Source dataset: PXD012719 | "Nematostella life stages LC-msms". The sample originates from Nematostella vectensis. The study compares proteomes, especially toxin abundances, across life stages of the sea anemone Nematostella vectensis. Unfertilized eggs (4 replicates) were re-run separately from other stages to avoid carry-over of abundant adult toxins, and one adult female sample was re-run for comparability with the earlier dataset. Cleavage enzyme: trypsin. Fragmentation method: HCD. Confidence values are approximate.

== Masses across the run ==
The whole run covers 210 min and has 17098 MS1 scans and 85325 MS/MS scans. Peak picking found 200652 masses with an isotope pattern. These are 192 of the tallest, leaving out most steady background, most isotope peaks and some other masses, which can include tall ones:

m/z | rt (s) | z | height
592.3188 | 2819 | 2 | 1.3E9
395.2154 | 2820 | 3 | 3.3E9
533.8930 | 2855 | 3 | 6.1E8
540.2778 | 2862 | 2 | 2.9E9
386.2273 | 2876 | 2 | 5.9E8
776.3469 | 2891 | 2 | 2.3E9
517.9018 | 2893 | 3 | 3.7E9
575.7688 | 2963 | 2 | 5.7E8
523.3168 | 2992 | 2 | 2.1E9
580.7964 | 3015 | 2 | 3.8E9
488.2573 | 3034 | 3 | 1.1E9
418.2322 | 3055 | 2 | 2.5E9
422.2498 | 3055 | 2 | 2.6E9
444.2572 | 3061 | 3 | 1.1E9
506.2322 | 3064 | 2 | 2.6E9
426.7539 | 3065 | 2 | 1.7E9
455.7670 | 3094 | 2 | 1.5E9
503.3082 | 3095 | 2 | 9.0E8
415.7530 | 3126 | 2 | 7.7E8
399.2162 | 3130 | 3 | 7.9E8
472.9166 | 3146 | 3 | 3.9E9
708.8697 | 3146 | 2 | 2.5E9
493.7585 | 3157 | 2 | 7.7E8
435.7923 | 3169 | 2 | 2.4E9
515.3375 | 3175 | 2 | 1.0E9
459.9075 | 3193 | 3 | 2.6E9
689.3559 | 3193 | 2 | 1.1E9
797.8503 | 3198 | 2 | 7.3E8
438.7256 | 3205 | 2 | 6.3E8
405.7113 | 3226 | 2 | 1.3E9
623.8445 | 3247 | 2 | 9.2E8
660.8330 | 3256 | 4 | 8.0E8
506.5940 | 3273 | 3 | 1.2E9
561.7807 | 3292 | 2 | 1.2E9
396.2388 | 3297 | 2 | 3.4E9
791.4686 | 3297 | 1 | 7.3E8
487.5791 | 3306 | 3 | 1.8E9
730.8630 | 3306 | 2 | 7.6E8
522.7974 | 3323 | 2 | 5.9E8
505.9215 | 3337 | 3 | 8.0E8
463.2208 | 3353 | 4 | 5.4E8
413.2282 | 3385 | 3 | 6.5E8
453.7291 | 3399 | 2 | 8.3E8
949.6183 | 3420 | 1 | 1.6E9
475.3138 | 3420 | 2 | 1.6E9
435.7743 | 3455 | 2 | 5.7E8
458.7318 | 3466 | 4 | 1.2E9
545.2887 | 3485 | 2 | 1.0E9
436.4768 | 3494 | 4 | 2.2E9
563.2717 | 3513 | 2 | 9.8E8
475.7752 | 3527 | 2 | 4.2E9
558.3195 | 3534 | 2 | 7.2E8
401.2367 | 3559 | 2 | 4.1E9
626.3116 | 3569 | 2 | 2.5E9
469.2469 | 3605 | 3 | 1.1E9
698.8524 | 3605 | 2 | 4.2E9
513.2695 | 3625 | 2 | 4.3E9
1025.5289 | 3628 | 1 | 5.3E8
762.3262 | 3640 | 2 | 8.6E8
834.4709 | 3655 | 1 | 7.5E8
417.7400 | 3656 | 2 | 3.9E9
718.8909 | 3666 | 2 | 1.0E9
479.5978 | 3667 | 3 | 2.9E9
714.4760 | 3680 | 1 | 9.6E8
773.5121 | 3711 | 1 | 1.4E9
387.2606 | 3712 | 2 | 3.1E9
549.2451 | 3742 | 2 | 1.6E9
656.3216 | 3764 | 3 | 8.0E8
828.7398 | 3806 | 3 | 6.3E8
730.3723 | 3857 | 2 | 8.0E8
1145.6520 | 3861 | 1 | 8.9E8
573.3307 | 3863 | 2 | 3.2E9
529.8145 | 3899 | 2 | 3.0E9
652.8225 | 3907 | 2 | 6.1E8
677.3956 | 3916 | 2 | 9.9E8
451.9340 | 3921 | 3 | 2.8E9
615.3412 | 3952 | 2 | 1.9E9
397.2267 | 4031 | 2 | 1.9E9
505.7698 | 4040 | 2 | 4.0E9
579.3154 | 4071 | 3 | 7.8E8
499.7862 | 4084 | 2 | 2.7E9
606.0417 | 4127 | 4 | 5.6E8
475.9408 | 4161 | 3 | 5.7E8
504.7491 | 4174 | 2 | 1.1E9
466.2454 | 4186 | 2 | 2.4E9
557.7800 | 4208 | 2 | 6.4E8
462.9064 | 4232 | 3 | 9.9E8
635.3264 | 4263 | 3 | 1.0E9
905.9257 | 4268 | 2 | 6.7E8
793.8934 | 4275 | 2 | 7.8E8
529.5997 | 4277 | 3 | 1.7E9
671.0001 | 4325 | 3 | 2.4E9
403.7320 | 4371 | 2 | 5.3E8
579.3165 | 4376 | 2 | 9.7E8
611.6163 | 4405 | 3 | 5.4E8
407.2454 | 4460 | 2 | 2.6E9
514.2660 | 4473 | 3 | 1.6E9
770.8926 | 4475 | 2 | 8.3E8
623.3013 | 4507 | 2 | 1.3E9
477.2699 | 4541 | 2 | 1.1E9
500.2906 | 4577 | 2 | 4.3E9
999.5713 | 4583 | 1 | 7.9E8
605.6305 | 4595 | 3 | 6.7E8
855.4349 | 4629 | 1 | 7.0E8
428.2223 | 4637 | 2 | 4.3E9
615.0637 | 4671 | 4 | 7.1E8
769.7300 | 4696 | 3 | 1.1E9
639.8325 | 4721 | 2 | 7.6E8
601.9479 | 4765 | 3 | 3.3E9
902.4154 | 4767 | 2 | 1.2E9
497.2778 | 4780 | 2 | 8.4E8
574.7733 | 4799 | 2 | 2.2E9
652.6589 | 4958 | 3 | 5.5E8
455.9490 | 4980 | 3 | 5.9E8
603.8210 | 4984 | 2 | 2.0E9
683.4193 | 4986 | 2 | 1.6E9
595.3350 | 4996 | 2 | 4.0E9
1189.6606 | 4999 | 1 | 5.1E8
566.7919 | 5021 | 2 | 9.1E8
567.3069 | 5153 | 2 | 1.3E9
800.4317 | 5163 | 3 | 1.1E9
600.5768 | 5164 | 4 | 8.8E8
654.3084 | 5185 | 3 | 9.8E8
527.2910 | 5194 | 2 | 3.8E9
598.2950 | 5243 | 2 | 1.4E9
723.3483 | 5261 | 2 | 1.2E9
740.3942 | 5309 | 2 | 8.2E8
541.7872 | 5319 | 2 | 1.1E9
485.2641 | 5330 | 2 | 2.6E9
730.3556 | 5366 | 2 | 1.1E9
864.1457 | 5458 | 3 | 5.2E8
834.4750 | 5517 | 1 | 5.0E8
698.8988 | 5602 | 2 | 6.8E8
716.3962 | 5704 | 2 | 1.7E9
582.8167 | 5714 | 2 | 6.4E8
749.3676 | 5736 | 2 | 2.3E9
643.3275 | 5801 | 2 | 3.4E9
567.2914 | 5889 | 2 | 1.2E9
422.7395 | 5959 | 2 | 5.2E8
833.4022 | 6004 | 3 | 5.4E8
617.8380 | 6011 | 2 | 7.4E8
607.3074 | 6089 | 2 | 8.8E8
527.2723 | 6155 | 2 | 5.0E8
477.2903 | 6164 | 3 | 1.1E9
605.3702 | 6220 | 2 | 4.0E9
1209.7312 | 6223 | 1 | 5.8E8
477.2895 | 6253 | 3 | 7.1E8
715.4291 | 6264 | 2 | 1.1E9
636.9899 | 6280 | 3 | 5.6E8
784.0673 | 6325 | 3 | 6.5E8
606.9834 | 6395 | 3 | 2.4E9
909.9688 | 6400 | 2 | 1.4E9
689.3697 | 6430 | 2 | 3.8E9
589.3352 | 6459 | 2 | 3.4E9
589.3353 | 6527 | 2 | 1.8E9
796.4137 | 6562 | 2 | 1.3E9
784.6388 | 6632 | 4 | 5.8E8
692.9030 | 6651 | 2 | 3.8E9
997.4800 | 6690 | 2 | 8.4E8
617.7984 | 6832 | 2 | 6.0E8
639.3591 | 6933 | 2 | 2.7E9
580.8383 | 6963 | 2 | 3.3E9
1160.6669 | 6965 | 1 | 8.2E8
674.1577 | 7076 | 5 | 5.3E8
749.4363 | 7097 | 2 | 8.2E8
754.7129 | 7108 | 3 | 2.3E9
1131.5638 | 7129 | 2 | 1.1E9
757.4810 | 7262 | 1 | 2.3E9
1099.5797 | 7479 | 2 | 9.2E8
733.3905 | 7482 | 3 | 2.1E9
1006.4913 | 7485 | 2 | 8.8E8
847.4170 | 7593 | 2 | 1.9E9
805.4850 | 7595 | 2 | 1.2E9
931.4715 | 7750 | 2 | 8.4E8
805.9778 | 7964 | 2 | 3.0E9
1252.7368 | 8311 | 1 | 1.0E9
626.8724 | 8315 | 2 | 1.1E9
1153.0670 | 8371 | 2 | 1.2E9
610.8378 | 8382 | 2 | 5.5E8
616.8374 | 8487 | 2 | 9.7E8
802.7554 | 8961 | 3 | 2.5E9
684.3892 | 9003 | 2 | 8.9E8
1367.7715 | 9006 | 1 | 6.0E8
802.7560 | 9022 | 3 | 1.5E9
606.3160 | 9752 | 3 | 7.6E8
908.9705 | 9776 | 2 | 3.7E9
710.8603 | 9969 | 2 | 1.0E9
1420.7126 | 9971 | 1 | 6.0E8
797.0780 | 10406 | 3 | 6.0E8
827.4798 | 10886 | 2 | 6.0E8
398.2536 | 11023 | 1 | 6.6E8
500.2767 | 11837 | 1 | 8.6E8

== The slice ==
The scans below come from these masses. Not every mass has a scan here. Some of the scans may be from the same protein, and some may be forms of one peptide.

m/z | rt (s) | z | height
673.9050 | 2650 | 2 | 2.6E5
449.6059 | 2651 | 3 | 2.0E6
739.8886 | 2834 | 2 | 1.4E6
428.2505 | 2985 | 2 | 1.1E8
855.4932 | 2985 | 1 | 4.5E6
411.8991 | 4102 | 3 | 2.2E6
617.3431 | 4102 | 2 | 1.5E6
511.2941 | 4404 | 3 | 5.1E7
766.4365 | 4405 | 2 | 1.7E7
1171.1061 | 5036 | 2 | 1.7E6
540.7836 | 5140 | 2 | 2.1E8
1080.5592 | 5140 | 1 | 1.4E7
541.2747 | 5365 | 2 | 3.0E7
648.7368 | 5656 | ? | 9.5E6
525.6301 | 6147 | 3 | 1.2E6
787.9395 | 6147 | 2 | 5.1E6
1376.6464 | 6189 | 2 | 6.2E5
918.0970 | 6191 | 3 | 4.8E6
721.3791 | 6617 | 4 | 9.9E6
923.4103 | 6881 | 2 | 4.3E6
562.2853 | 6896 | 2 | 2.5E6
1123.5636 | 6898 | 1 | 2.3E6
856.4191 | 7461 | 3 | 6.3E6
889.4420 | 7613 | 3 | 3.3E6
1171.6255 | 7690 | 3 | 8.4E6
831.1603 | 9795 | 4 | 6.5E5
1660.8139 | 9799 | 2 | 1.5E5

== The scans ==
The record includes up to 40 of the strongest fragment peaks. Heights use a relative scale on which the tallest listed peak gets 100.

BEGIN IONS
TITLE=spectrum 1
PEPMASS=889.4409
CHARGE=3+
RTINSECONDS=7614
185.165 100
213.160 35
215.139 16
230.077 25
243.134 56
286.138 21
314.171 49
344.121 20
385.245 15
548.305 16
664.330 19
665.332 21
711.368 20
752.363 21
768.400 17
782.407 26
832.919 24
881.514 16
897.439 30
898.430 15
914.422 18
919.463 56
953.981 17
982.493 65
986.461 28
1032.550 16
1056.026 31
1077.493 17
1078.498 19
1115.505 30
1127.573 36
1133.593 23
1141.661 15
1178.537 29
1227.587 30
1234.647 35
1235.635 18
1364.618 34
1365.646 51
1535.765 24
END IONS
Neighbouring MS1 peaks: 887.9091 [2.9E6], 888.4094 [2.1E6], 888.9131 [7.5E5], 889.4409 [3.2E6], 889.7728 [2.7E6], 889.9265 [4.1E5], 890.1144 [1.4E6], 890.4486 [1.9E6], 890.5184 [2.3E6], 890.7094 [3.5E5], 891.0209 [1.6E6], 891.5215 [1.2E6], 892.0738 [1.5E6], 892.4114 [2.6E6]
Top hit: VINDNFGLEEGLMTTIHAYTATQK
Chance of being right: 0.99
Source protein: Glyceraldehyde-3-phosphate dehydrogenase (NEMVEDRAFT_v1g243086, A7S5Y2)
Fragment assignments: 185.165 [a2] | 213.160 [b2] | 215.139 [TI internal] | 230.077 [ND internal] | 243.134 [LE internal] | 344.121 [NDN internal] | 548.305 [y5] | 711.368 [y6] | 768.400 [y14 2+] | 782.407 [y7] | 832.919 [y15 2+] | 897.439 [y16 2+] | 919.463 [y8] | 953.981 [y17 2+] | 982.493 [y18 2+] | 1032.550 [y9] | 1056.026 [y19 2+] | 1133.593 [y10] | 1227.587 [y22 2+] | 1234.647 [y11]

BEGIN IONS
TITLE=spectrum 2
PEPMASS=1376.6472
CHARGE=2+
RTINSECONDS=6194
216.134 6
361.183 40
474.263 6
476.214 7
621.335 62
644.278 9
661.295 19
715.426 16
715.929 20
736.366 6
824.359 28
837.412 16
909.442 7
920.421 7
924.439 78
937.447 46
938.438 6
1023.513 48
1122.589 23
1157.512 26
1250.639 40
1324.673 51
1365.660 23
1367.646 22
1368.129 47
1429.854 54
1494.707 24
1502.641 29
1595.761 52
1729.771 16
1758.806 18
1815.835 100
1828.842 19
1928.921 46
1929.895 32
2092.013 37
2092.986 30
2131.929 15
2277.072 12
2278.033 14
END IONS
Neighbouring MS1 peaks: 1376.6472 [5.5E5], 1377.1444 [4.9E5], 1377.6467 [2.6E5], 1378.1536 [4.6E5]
Top hit: SKEMGQYLGYTEDQVVSTDFIGER
Chance of being right: 0.99
Source protein: Glyceraldehyde-3-phosphate dehydrogenase (NEMVEDRAFT_v1g243086, A7S5Y2)
Fragment assignments: 216.134 [b2] | 361.183 [y3] | 474.263 [y4] | 476.214 [b4] | 621.335 [y5] | 644.278 [b6-NH3] | 661.295 [b6] | 736.366 [y6] | 824.359 [b7] | 837.412 [y7] | 920.421 [b8-NH3] | 924.439 [y8] | 937.447 [b8] | 1023.513 [y9] | 1122.589 [y10] | 1157.512 [b10] | 1250.639 [y11] | 1365.660 [y12] | 1367.646 [parent-H2O 2+] | 1368.129 [parent-NH3 2+] | 1494.707 [y13] | 1502.641 [b13] | 1595.761 [y14] | 1729.771 [b15] | 1758.806 [y15] | 1815.835 [y16] | 1828.842 [b16] | 1928.921 [y17] | 2092.013 [y18] | 2131.929 [b19] | 2277.072 [y20]

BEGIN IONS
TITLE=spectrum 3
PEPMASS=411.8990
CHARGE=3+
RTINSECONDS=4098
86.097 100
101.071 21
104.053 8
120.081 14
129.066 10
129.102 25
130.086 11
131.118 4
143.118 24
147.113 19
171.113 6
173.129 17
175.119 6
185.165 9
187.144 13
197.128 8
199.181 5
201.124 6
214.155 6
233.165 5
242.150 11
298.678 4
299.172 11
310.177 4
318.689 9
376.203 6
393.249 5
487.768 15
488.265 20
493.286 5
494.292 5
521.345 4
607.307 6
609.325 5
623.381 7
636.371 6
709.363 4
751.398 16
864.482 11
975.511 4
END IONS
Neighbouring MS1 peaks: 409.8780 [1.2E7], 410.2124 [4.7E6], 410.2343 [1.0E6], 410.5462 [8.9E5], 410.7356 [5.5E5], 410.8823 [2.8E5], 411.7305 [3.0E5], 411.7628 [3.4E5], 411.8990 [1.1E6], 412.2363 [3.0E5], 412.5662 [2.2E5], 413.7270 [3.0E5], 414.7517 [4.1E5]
Top hit: AGIQLN(+0.98)DKFVK
Chance of being right: 0.99
Source protein: Glyceraldehyde-3-phosphate dehydrogenase (NEMVEDRAFT_v1g243086, A7S5Y2)
Fragment assignments: 86.097 [imm(L/I)] | 101.071 [a2] | 120.081 [imm(F)] | 129.066 [b2] | 129.102 [y1-H2O] | 130.086 [y1-NH3] | 143.118 [GI-CO internal] | 147.113 [y1] | 171.113 [GI internal] | 197.128 [y3 2+] | 214.155 [a3] | 242.150 [b3] | 299.172 [GIQ internal] | 310.177 [y5-NH3 2+] | 318.689 [y5 2+] | 376.203 [y6 2+] | 393.249 [y3] | 487.768 [y8-H2O 2+] | 488.265 [y8-NH3 2+] | 521.345 [y4] | 636.371 [y5] | 751.398 [y6] | 864.482 [y7] | 975.511 [y8-NH3]

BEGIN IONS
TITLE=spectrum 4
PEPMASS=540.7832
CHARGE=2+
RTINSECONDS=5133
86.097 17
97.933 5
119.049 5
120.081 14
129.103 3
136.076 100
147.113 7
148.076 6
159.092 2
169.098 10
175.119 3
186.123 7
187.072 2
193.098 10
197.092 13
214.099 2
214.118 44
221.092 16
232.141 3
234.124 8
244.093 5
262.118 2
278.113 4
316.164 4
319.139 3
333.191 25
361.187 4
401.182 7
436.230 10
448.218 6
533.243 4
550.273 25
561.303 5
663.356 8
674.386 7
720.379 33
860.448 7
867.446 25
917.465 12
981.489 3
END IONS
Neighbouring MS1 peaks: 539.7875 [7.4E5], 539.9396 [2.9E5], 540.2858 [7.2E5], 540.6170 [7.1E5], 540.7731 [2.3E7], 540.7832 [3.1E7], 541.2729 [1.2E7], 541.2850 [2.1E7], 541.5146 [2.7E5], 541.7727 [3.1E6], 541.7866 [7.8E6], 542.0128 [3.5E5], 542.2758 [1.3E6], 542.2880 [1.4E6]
Top hit: VNFGINGFGR
Chance of being right: 0.99
Source protein: Glyceraldehyde-3-phosphate dehydrogenase (NEMVEDRAFT_v1g243086, A7S5Y2)
Fragment assignments: 86.097 [imm(L/I)] | 120.081 [imm(F)] | 175.119 [y1] | 186.123 [a2] | 197.092 [b2-NH3] | 214.118 [b2] | 232.141 [y2] | 234.124 [NF-CO internal] | 262.118 [NF internal] | 319.139 [NFG internal] | 333.191 [a3] | 361.187 [b3] | 401.182 [b4-NH3] | 436.230 [y4] | 533.243 [y5-NH3] | 550.273 [y5] | 663.356 [y6] | 720.379 [y7] | 867.446 [y8] | 981.489 [y9]

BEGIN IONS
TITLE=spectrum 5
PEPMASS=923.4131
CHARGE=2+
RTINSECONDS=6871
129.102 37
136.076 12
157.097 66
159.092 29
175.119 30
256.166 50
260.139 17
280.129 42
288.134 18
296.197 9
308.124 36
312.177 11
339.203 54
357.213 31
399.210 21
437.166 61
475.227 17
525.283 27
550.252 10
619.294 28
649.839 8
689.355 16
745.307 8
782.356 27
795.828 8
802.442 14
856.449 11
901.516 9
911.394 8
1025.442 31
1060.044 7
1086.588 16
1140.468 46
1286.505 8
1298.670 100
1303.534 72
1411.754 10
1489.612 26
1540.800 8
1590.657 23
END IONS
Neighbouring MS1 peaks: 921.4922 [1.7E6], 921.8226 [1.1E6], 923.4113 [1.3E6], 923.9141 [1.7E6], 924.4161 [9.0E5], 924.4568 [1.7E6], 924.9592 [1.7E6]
Top hit: (+43.01)-LVTWYDNEYGYSHR
Chance of being right: 0.90
Source protein: Glyceraldehyde-3-phosphate dehydrogenase (NEMVEDRAFT_v1g243086, A7S5Y2)
Fragment assignments: 129.102 [a1] | 136.076 [imm(Y)] | 157.097 [b1] | 159.092 [imm(W)] | 175.119 [y1] | 256.166 [b2] | 260.139 [TW-CO internal] | 288.134 [TW internal] | 308.124 [GYS internal] | 312.177 [y2] | 339.203 [b3-H2O] | 357.213 [b3] | 399.210 [y3] | 525.283 [b4-H2O] | 619.294 [y5] | 745.307 [y11 2+] | 782.356 [y6] | 795.828 [y12 2+] | 911.394 [y7] | 1025.442 [y8] | 1140.468 [y9] | 1286.505 [y10-NH3] | 1303.534 [y10] | 1489.612 [y11] | 1590.657 [y12]

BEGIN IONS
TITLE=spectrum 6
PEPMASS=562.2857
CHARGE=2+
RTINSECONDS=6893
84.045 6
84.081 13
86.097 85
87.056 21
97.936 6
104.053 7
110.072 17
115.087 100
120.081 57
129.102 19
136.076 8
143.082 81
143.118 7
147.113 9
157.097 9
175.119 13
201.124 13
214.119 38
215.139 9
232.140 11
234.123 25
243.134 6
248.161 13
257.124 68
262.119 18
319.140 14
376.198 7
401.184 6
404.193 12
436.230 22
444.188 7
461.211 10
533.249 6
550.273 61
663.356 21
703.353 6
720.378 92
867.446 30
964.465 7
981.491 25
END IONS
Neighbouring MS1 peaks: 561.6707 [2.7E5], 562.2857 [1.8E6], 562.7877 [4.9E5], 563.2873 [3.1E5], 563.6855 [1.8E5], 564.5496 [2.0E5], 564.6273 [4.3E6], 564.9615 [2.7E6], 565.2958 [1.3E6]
Compared with scan 4, this peptide measures about 43.01 Da heavier. Recurring here: scan 4's y1, y2, y4, y5, y6, y7, y8 and y9. Shifted by that mass: that scan's b2 to 257.124, b3 to 404.193.
Top hit: (+43.01)-VNFGINGFGR
Chance of being right: 0.90
Source protein: Glyceraldehyde-3-phosphate dehydrogenase (NEMVEDRAFT_v1g243086, A7S5Y2)
Fragment assignments: 86.097 [imm(L/I)] | 87.056 [imm(N)] | 115.087 [a1] | 120.081 [imm(F)] | 143.082 [b1] | 175.119 [y1] | 232.140 [y2] | 234.123 [NF-CO internal] | 257.124 [b2] | 262.119 [NF internal] | 319.140 [NFG internal] | 376.198 [a3] | 404.193 [b3] | 436.230 [y4] | 444.188 [b4-NH3] | 461.211 [b4] | 533.249 [y5-NH3] | 550.273 [y5] | 663.356 [y6] | 703.353 [y7-NH3] | 720.378 [y7] | 867.446 [y8] | 964.465 [y9-NH3] | 981.491 [y9]

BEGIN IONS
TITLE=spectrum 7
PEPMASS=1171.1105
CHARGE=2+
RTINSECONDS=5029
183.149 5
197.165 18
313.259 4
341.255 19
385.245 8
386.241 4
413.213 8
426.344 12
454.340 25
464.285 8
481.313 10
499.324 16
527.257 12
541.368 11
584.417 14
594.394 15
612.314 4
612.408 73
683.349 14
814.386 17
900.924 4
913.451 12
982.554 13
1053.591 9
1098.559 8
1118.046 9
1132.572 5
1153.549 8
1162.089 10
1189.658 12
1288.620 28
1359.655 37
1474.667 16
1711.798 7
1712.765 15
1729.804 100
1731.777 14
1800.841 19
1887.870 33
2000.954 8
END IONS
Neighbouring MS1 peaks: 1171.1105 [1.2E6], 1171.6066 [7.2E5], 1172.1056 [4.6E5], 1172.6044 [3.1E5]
Top hit: KVIISAPSADAPMFVMGVNHEK
Chance of being right: 0.99
Source protein: Glyceraldehyde-3-phosphate dehydrogenase (NEMVEDRAFT_v1g243086, A7S5Y2)
Fragment assignments: 313.259 [a3] | 341.255 [b3] | 385.245 [IISA internal] | 413.213 [y3] | 426.344 [a4] | 454.340 [b4] | 527.257 [y4] | 541.368 [b5] | 594.394 [b6-H2O] | 612.408 [b6] | 683.349 [y6] | 814.386 [y7] | 900.924 [y17 2+] | 913.451 [y8] | 982.554 [b10] | 1053.591 [b11] | 1162.089 [parent-H2O 2+] | 1288.620 [y11] | 1359.655 [y12] | 1474.667 [y13] | 1711.798 [y16-H2O] | 1712.765 [y16-NH3] | 1729.804 [y16] | 1800.841 [y17] | 1887.870 [y18] | 2000.954 [y19]

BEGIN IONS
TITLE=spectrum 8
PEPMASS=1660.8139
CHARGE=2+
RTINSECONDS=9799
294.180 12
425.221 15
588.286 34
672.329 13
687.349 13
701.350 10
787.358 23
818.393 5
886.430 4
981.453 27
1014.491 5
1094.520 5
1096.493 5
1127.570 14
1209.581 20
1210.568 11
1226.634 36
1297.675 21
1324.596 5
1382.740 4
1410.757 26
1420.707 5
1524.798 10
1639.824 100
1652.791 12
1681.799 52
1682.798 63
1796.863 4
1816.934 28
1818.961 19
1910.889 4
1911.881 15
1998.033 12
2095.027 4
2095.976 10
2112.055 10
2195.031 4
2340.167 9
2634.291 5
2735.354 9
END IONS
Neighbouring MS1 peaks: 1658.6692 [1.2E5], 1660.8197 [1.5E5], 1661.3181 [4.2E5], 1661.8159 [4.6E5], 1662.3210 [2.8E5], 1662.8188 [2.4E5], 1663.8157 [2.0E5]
Top hit: ASLERDDVQIVAINDPFIDLDYMVYMFK
Chance of being right: 0.99
Source protein: Glyceraldehyde-3-phosphate dehydrogenase (NEMVEDRAFT_v1g243086, A7S5Y2)
Fragment assignments: 294.180 [y2] | 425.221 [y3] | 588.286 [y4] | 672.329 [b6] | 687.349 [y5] | 701.350 [PFIDLD internal] | 787.358 [b7] | 818.393 [y6] | 886.430 [b8] | 981.453 [y7] | 1014.491 [b9] | 1096.493 [y8] | 1127.570 [b10] | 1209.581 [y9] | 1226.634 [b11] | 1297.675 [b12] | 1324.596 [y10] | 1410.757 [b13] | 1524.798 [b14] | 1639.824 [b15] | 1681.799 [y13] | 1682.798 [y13 M+1] | 1910.889 [y15] | 2112.055 [b19] | 2340.167 [b21] | 2634.291 [b23]

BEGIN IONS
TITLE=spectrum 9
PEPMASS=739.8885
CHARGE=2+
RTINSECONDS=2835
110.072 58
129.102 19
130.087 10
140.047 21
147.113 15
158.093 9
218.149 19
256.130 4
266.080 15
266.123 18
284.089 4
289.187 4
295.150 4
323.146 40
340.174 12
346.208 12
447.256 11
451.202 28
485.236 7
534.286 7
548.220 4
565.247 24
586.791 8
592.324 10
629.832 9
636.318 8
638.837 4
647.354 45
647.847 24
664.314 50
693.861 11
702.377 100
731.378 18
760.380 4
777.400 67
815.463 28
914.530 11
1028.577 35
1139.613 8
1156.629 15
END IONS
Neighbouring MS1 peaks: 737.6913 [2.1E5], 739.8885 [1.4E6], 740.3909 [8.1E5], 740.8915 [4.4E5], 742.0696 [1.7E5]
Top hit: (+57.02)-GAHQNVIPASTGAAK
Chance of being right: 0.70
Source protein: Glyceraldehyde-3-phosphate dehydrogenase (NEMVEDRAFT_v1g243086, A7S5Y2), if the peptide is right
Fragment assignments: 110.072 [imm(H)] | 129.102 [y1-H2O] | 130.087 [y1-NH3] | 147.113 [y1] | 158.093 [a2] | 218.149 [y2] | 256.130 [PAS internal] | 266.123 [HQ internal] | 289.187 [y3] | 295.150 [a3] | 323.146 [b3] | 346.208 [y4] | 447.256 [y5] | 451.202 [b4] | 485.236 [PASTGA internal] | 534.286 [y6] | 548.220 [b5-NH3] | 565.247 [b5] | 586.791 [b12-H2O 2+] | 636.318 [a6] | 638.837 [y13-NH3 2+] | 647.354 [y13 2+] | 664.314 [b6] | 702.377 [y8] | 731.378 [parent-NH3 2+] | 760.380 [b7-NH3] | 777.400 [b7] | 815.463 [y9] | 914.530 [y10] | 1028.577 [y11] | 1139.613 [y12-NH3] | 1156.629 [y12]

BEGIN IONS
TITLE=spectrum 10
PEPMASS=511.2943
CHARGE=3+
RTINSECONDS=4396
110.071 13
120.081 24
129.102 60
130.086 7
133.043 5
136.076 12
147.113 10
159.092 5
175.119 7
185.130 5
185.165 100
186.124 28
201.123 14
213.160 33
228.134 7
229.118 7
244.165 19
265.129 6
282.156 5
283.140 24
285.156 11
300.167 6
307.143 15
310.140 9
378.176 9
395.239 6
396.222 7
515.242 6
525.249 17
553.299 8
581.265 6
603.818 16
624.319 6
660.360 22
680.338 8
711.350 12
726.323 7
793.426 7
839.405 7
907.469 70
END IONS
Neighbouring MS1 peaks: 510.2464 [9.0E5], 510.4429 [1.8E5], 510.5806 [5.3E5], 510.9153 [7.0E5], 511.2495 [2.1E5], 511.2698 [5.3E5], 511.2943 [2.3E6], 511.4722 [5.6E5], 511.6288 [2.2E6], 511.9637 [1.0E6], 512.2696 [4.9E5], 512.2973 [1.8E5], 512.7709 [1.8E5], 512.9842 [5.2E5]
Top hit: LVINGKPVSVFAC(+57.02)K
Chance of being right: 0.99
Source protein: Glyceraldehyde-3-phosphate dehydrogenase (NEMVEDRAFT_v1g243086, A7S5Y2)
Fragment assignments: 120.081 [imm(F)] | 129.102 [y1-H2O] | 130.086 [y1-NH3] | 133.043 [imm(C(cam))] | 147.113 [y1] | 185.165 [a2] | 186.124 [GK internal] | 213.160 [b2] | 228.134 [IN internal] | 285.156 [ING internal] | 300.167 [NGK internal] | 307.143 [y2] | 525.249 [y4] | 603.818 [y11 2+] | 624.319 [y5] | 660.360 [y12 2+] | 711.350 [y6] | 907.469 [y8]

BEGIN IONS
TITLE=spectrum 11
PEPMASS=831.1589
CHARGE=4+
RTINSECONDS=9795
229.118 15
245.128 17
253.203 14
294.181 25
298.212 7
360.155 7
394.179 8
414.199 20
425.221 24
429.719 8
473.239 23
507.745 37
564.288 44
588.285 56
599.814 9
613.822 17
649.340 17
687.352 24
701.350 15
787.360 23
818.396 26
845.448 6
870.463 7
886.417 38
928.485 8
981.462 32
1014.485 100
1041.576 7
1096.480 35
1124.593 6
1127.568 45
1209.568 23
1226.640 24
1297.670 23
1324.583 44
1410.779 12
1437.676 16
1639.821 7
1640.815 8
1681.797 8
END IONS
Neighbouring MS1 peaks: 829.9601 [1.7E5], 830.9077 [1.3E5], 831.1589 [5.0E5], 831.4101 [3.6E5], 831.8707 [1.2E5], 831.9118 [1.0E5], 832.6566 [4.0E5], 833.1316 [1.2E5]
Top hit: ASLERDDVQIVAINDPFIDLDYMVYMFK as its M+1 isotope
Chance of being right: 0.65
Not ruled out: ASLERDDVQIVAIN(+0.98)DPFIDLDYMVYMFK (0.30)
Source protein: Glyceraldehyde-3-phosphate dehydrogenase (NEMVEDRAFT_v1g243086, A7S5Y2)
Fragment assignments for the leading candidate: 229.118 [ID internal] | 245.128 [PF internal] | 294.181 [y2] | 360.155 [DPF internal] | 394.179 [b7 2+] | 414.199 [AIND internal] | 425.221 [y3] | 473.239 [DPFI internal] | 507.745 [b9 2+] | 564.288 [b10 2+] | 588.285 [y4] | 613.822 [b11 2+] | 649.340 [b12 2+] | 687.352 [y5] | 701.350 [PFIDLD internal] | 787.360 [b7] | 818.396 [y6] | 886.417 [b8] | 981.462 [y7] | 1014.485 [b9] | 1096.480 [y8] | 1127.568 [b10] | 1209.568 [y9] | 1226.640 [b11] | 1297.670 [b12] | 1324.583 [y10] | 1437.676 [y11] | 1639.821 [b15] | 1640.815 [b15 M+1] | 1681.797 [y13]

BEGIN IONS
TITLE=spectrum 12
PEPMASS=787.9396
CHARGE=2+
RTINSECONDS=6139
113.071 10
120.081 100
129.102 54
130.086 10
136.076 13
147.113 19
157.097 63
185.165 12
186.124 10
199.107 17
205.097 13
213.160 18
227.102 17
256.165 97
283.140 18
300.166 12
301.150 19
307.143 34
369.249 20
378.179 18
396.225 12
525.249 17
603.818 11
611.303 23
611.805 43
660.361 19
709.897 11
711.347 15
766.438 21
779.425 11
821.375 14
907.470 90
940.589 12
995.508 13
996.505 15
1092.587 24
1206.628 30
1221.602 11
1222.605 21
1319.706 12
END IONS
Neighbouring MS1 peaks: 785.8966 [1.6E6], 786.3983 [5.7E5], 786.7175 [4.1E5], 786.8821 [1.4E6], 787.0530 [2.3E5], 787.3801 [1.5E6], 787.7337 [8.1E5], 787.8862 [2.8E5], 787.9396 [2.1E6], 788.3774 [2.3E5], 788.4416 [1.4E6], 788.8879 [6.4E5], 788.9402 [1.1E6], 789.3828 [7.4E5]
Compared with scan 10, this peptide measures about 43.00 Da heavier. The peaks in common include that scan's y1, y2, y4, y6, y8, y11 2+ and y12 2+. Shifted by that mass: that scan's b2 to 256.165.
Top hit: (+43.01)-LVINGKPVSVFAC(+57.02)K
Chance of being right: 0.90
Source protein: Glyceraldehyde-3-phosphate dehydrogenase (NEMVEDRAFT_v1g243086, A7S5Y2)
Fragment assignments: 120.081 [imm(F)] | 129.102 [a1] | 130.086 [y1-NH3] | 147.113 [y1] | 157.097 [b1] | 185.165 [VI-CO internal] | 186.124 [GK internal] | 213.160 [VI internal] | 256.165 [b2] | 300.166 [NGK internal] | 307.143 [y2] | 369.249 [b3] | 378.179 [y3] | 525.249 [y4] | 603.818 [y11 2+] | 660.361 [y12 2+] | 709.897 [y13 2+] | 711.347 [y6] | 779.425 [parent-NH3 2+] | 907.470 [y8] | 1092.587 [y10] | 1206.628 [y11] | 1319.706 [y12]

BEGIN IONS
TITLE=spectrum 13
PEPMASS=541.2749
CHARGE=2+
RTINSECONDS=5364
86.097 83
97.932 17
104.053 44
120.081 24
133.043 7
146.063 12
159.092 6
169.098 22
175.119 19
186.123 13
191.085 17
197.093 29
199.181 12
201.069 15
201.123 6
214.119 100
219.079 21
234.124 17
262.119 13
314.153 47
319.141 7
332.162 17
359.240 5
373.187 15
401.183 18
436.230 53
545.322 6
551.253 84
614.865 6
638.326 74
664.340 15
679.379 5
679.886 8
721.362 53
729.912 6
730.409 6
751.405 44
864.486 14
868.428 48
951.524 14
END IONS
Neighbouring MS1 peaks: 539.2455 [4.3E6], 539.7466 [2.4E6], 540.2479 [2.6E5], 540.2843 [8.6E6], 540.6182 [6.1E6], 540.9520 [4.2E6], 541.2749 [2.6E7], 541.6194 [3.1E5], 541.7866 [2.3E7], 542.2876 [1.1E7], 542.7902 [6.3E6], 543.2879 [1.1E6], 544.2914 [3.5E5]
Relative to scan 4, the neutral mass is about 0.98 Da heavier. Recurring here: scan 4's b2, y1 and y4. Moved by the same mass: scan 4's y5 to 551.253, y6 to 664.340, y7 to 721.362, y8 to 868.428.
Top hit: VNFGIN(+0.98)GFGR
Chance of being right: 0.99
Source protein: Glyceraldehyde-3-phosphate dehydrogenase (NEMVEDRAFT_v1g243086, A7S5Y2)
Fragment assignments: 86.097 [imm(L/I)] | 120.081 [imm(F)] | 175.119 [y1] | 186.123 [a2] | 197.093 [b2-NH3] | 214.119 [b2] | 234.124 [NF-CO internal] | 262.119 [NF internal] | 319.141 [NFG internal] | 401.183 [b4-NH3] | 436.230 [y4] | 551.253 [y5] | 664.340 [y6] | 721.362 [y7] | 868.428 [y8]

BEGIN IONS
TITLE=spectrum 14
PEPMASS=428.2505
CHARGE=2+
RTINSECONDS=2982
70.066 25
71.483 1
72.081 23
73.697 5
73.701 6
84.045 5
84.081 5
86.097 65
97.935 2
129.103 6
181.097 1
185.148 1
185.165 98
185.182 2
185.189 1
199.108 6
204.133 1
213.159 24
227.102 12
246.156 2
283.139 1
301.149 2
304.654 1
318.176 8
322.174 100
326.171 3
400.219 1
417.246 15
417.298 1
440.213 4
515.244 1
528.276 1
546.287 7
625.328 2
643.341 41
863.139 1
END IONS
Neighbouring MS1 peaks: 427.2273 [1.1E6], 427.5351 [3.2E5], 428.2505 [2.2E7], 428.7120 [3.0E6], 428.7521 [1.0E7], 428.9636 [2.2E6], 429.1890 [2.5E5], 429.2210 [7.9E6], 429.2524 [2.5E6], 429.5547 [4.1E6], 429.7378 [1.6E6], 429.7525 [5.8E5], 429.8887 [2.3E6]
Top hit: VIPEVNGK
Chance of being right: 0.99
Source protein: Glyceraldehyde-3-phosphate dehydrogenase (NEMVEDRAFT_v1g243086, A7S5Y2)
Fragment assignments: 70.066 [imm(P)] | 72.081 [imm(V)] | 84.045 [imm(E-H2O)] | 84.081 [imm(K-NH3)] | 86.097 [imm(L/I)] | 129.103 [y1-H2O] | 185.165 [a2] | 199.108 [PE-CO internal] | 204.133 [y2] | 213.159 [b2] | 227.102 [PE internal] | 301.149 [y3-NH3] | 318.176 [y3] | 322.174 [y6 2+] | 326.171 [PEV internal] | 400.219 [y4-NH3] | 417.246 [y4] | 440.213 [PEVN internal] | 528.276 [y5-H2O] | 546.287 [y5] | 625.328 [y6-H2O] | 643.341 [y6]

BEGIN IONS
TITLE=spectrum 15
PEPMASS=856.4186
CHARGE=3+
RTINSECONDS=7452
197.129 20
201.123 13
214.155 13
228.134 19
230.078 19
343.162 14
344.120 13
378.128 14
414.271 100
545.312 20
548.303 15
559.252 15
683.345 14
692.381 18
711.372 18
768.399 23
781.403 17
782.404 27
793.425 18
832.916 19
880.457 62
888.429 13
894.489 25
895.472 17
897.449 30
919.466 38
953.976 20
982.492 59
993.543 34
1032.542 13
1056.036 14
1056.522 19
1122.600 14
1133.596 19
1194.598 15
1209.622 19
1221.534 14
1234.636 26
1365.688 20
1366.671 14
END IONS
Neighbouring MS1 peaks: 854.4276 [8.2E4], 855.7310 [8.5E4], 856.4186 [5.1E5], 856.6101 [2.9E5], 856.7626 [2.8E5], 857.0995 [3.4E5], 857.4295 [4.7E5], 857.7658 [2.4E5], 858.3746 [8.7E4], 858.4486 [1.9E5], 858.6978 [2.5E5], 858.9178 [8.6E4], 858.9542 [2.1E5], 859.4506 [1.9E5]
Against scan 1, this peptide measures about 99.07 Da lighter. Recurring here: scan 1's y10, y11, y14 2+, y15 2+, y16 2+, y17 2+, y18 2+ and y19 2+.
Top hit: INDNFGLEEGLMTTIHAYTATQK
Chance of being right: 0.99
Source protein: Glyceraldehyde-3-phosphate dehydrogenase (NEMVEDRAFT_v1g243086, A7S5Y2)
Fragment assignments: 228.134 [b2] | 230.078 [ND internal] | 343.162 [b3] | 344.120 [NDN internal] | 548.303 [y5] | 683.345 [y12 2+] | 711.372 [y6] | 768.399 [y14 2+] | 782.404 [y7] | 832.916 [y15 2+] | 888.429 [y16-H2O 2+] | 897.449 [y16 2+] | 919.466 [y8] | 953.976 [y17 2+] | 982.492 [y18 2+] | 1032.542 [y9] | 1056.036 [y19 2+] | 1133.596 [y10] | 1234.636 [y11] | 1365.688 [y12]

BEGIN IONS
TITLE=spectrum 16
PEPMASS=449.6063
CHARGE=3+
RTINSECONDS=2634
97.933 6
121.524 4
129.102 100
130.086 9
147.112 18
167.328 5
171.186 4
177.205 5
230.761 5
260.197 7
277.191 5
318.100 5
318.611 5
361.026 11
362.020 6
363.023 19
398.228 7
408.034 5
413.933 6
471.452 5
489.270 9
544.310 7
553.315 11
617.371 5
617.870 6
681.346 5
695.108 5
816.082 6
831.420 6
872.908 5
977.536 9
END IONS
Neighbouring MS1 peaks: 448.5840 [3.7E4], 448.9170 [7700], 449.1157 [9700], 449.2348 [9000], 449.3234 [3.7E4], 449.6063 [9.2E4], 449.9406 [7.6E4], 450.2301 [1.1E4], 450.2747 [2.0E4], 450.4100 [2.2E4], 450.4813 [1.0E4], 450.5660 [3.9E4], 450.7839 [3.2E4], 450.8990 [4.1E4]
Top hit: LKKPAKYEEIK
Chance of being right: 0.99
Source protein: Glyceraldehyde-3-phosphate dehydrogenase (NEMVEDRAFT_v1g243086, A7S5Y2)
Fragment assignments: 129.102 [y1-H2O] | 130.086 [y1-NH3] | 147.112 [y1] | 260.197 [y2] | 489.270 [y8 2+] | 544.310 [b9 2+] | 553.315 [y9 2+] | 617.371 [y10 2+] | 617.870 [y10 2+ M+1] | 681.346 [y5] | 977.536 [y8]

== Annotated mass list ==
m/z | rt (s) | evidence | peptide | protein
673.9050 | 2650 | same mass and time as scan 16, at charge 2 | LKKPAKYEEIK | Glyceraldehyde-3-phosphate dehydrogenase (A7S5Y2)
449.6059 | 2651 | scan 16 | LKKPAKYEEIK | Glyceraldehyde-3-phosphate dehydrogenase (A7S5Y2)
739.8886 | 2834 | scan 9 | (+57.02)-GAHQNVIPASTGAAK (uncertain) | Glyceraldehyde-3-phosphate dehydrogenase (A7S5Y2), if the peptide is right
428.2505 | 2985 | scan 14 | VIPEVNGK | Glyceraldehyde-3-phosphate dehydrogenase (A7S5Y2)
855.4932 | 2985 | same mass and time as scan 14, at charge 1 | VIPEVNGK | Glyceraldehyde-3-phosphate dehydrogenase (A7S5Y2)
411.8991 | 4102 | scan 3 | AGIQLN(+0.98)DKFVK | Glyceraldehyde-3-phosphate dehydrogenase (A7S5Y2)
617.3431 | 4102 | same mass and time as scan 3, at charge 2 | AGIQLN(+0.98)DKFVK | Glyceraldehyde-3-phosphate dehydrogenase (A7S5Y2)
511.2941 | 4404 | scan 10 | LVINGKPVSVFAC(+57.02)K | Glyceraldehyde-3-phosphate dehydrogenase (A7S5Y2)
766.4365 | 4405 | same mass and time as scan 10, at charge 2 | LVINGKPVSVFAC(+57.02)K | Glyceraldehyde-3-phosphate dehydrogenase (A7S5Y2)
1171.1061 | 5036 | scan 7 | KVIISAPSADAPMFVMGVNHEK | Glyceraldehyde-3-phosphate dehydrogenase (A7S5Y2)
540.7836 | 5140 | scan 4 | VNFGINGFGR | Glyceraldehyde-3-phosphate dehydrogenase (A7S5Y2)
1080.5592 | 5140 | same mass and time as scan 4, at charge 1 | VNFGINGFGR | Glyceraldehyde-3-phosphate dehydrogenase (A7S5Y2)
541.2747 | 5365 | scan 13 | VNFGIN(+0.98)GFGR | Glyceraldehyde-3-phosphate dehydrogenase (A7S5Y2)
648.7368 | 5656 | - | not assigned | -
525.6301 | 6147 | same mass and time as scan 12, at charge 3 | (+43.01)-LVINGKPVSVFAC(+57.02)K | Glyceraldehyde-3-phosphate dehydrogenase (A7S5Y2)
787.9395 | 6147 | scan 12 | (+43.01)-LVINGKPVSVFAC(+57.02)K | Glyceraldehyde-3-phosphate dehydrogenase (A7S5Y2)
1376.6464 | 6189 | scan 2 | SKEMGQYLGYTEDQVVSTDFIGER | Glyceraldehyde-3-phosphate dehydrogenase (A7S5Y2)
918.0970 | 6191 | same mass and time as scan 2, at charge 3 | SKEMGQYLGYTEDQVVSTDFIGER | Glyceraldehyde-3-phosphate dehydrogenase (A7S5Y2)
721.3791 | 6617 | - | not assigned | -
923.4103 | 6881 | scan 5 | (+43.01)-LVTWYDNEYGYSHR | Glyceraldehyde-3-phosphate dehydrogenase (A7S5Y2)
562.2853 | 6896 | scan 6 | (+43.01)-VNFGINGFGR | Glyceraldehyde-3-phosphate dehydrogenase (A7S5Y2)
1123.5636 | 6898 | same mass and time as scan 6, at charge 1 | (+43.01)-VNFGINGFGR | Glyceraldehyde-3-phosphate dehydrogenase (A7S5Y2)
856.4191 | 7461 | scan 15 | INDNFGLEEGLMTTIHAYTATQK | Glyceraldehyde-3-phosphate dehydrogenase (A7S5Y2)
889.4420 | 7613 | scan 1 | VINDNFGLEEGLMTTIHAYTATQK | Glyceraldehyde-3-phosphate dehydrogenase (A7S5Y2)
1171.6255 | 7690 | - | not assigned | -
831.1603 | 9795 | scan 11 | ASLERDDVQIVAINDPFIDLDYMVYMFK as its M+1 isotope (uncertain) | Glyceraldehyde-3-phosphate dehydrogenase (A7S5Y2)
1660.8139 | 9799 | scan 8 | ASLERDDVQIVAINDPFIDLDYMVYMFK | Glyceraldehyde-3-phosphate dehydrogenase (A7S5Y2)

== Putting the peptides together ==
- Scans 1, 2, 3, 4, 5, 6, 7, 8, 10, 11, 12, 13, 14, 15 and 16: 11 peptides of Glyceraldehyde-3-phosphate dehydrogenase (NEMVEDRAFT_v1g243086, A7S5Y2). These scans cover residues 2-11, 19-46, 65-78, 116-137, 161-184, 218-225, 247-257, 266-289 and 298-322 of its 334 residues. Scan 9 may belong here too.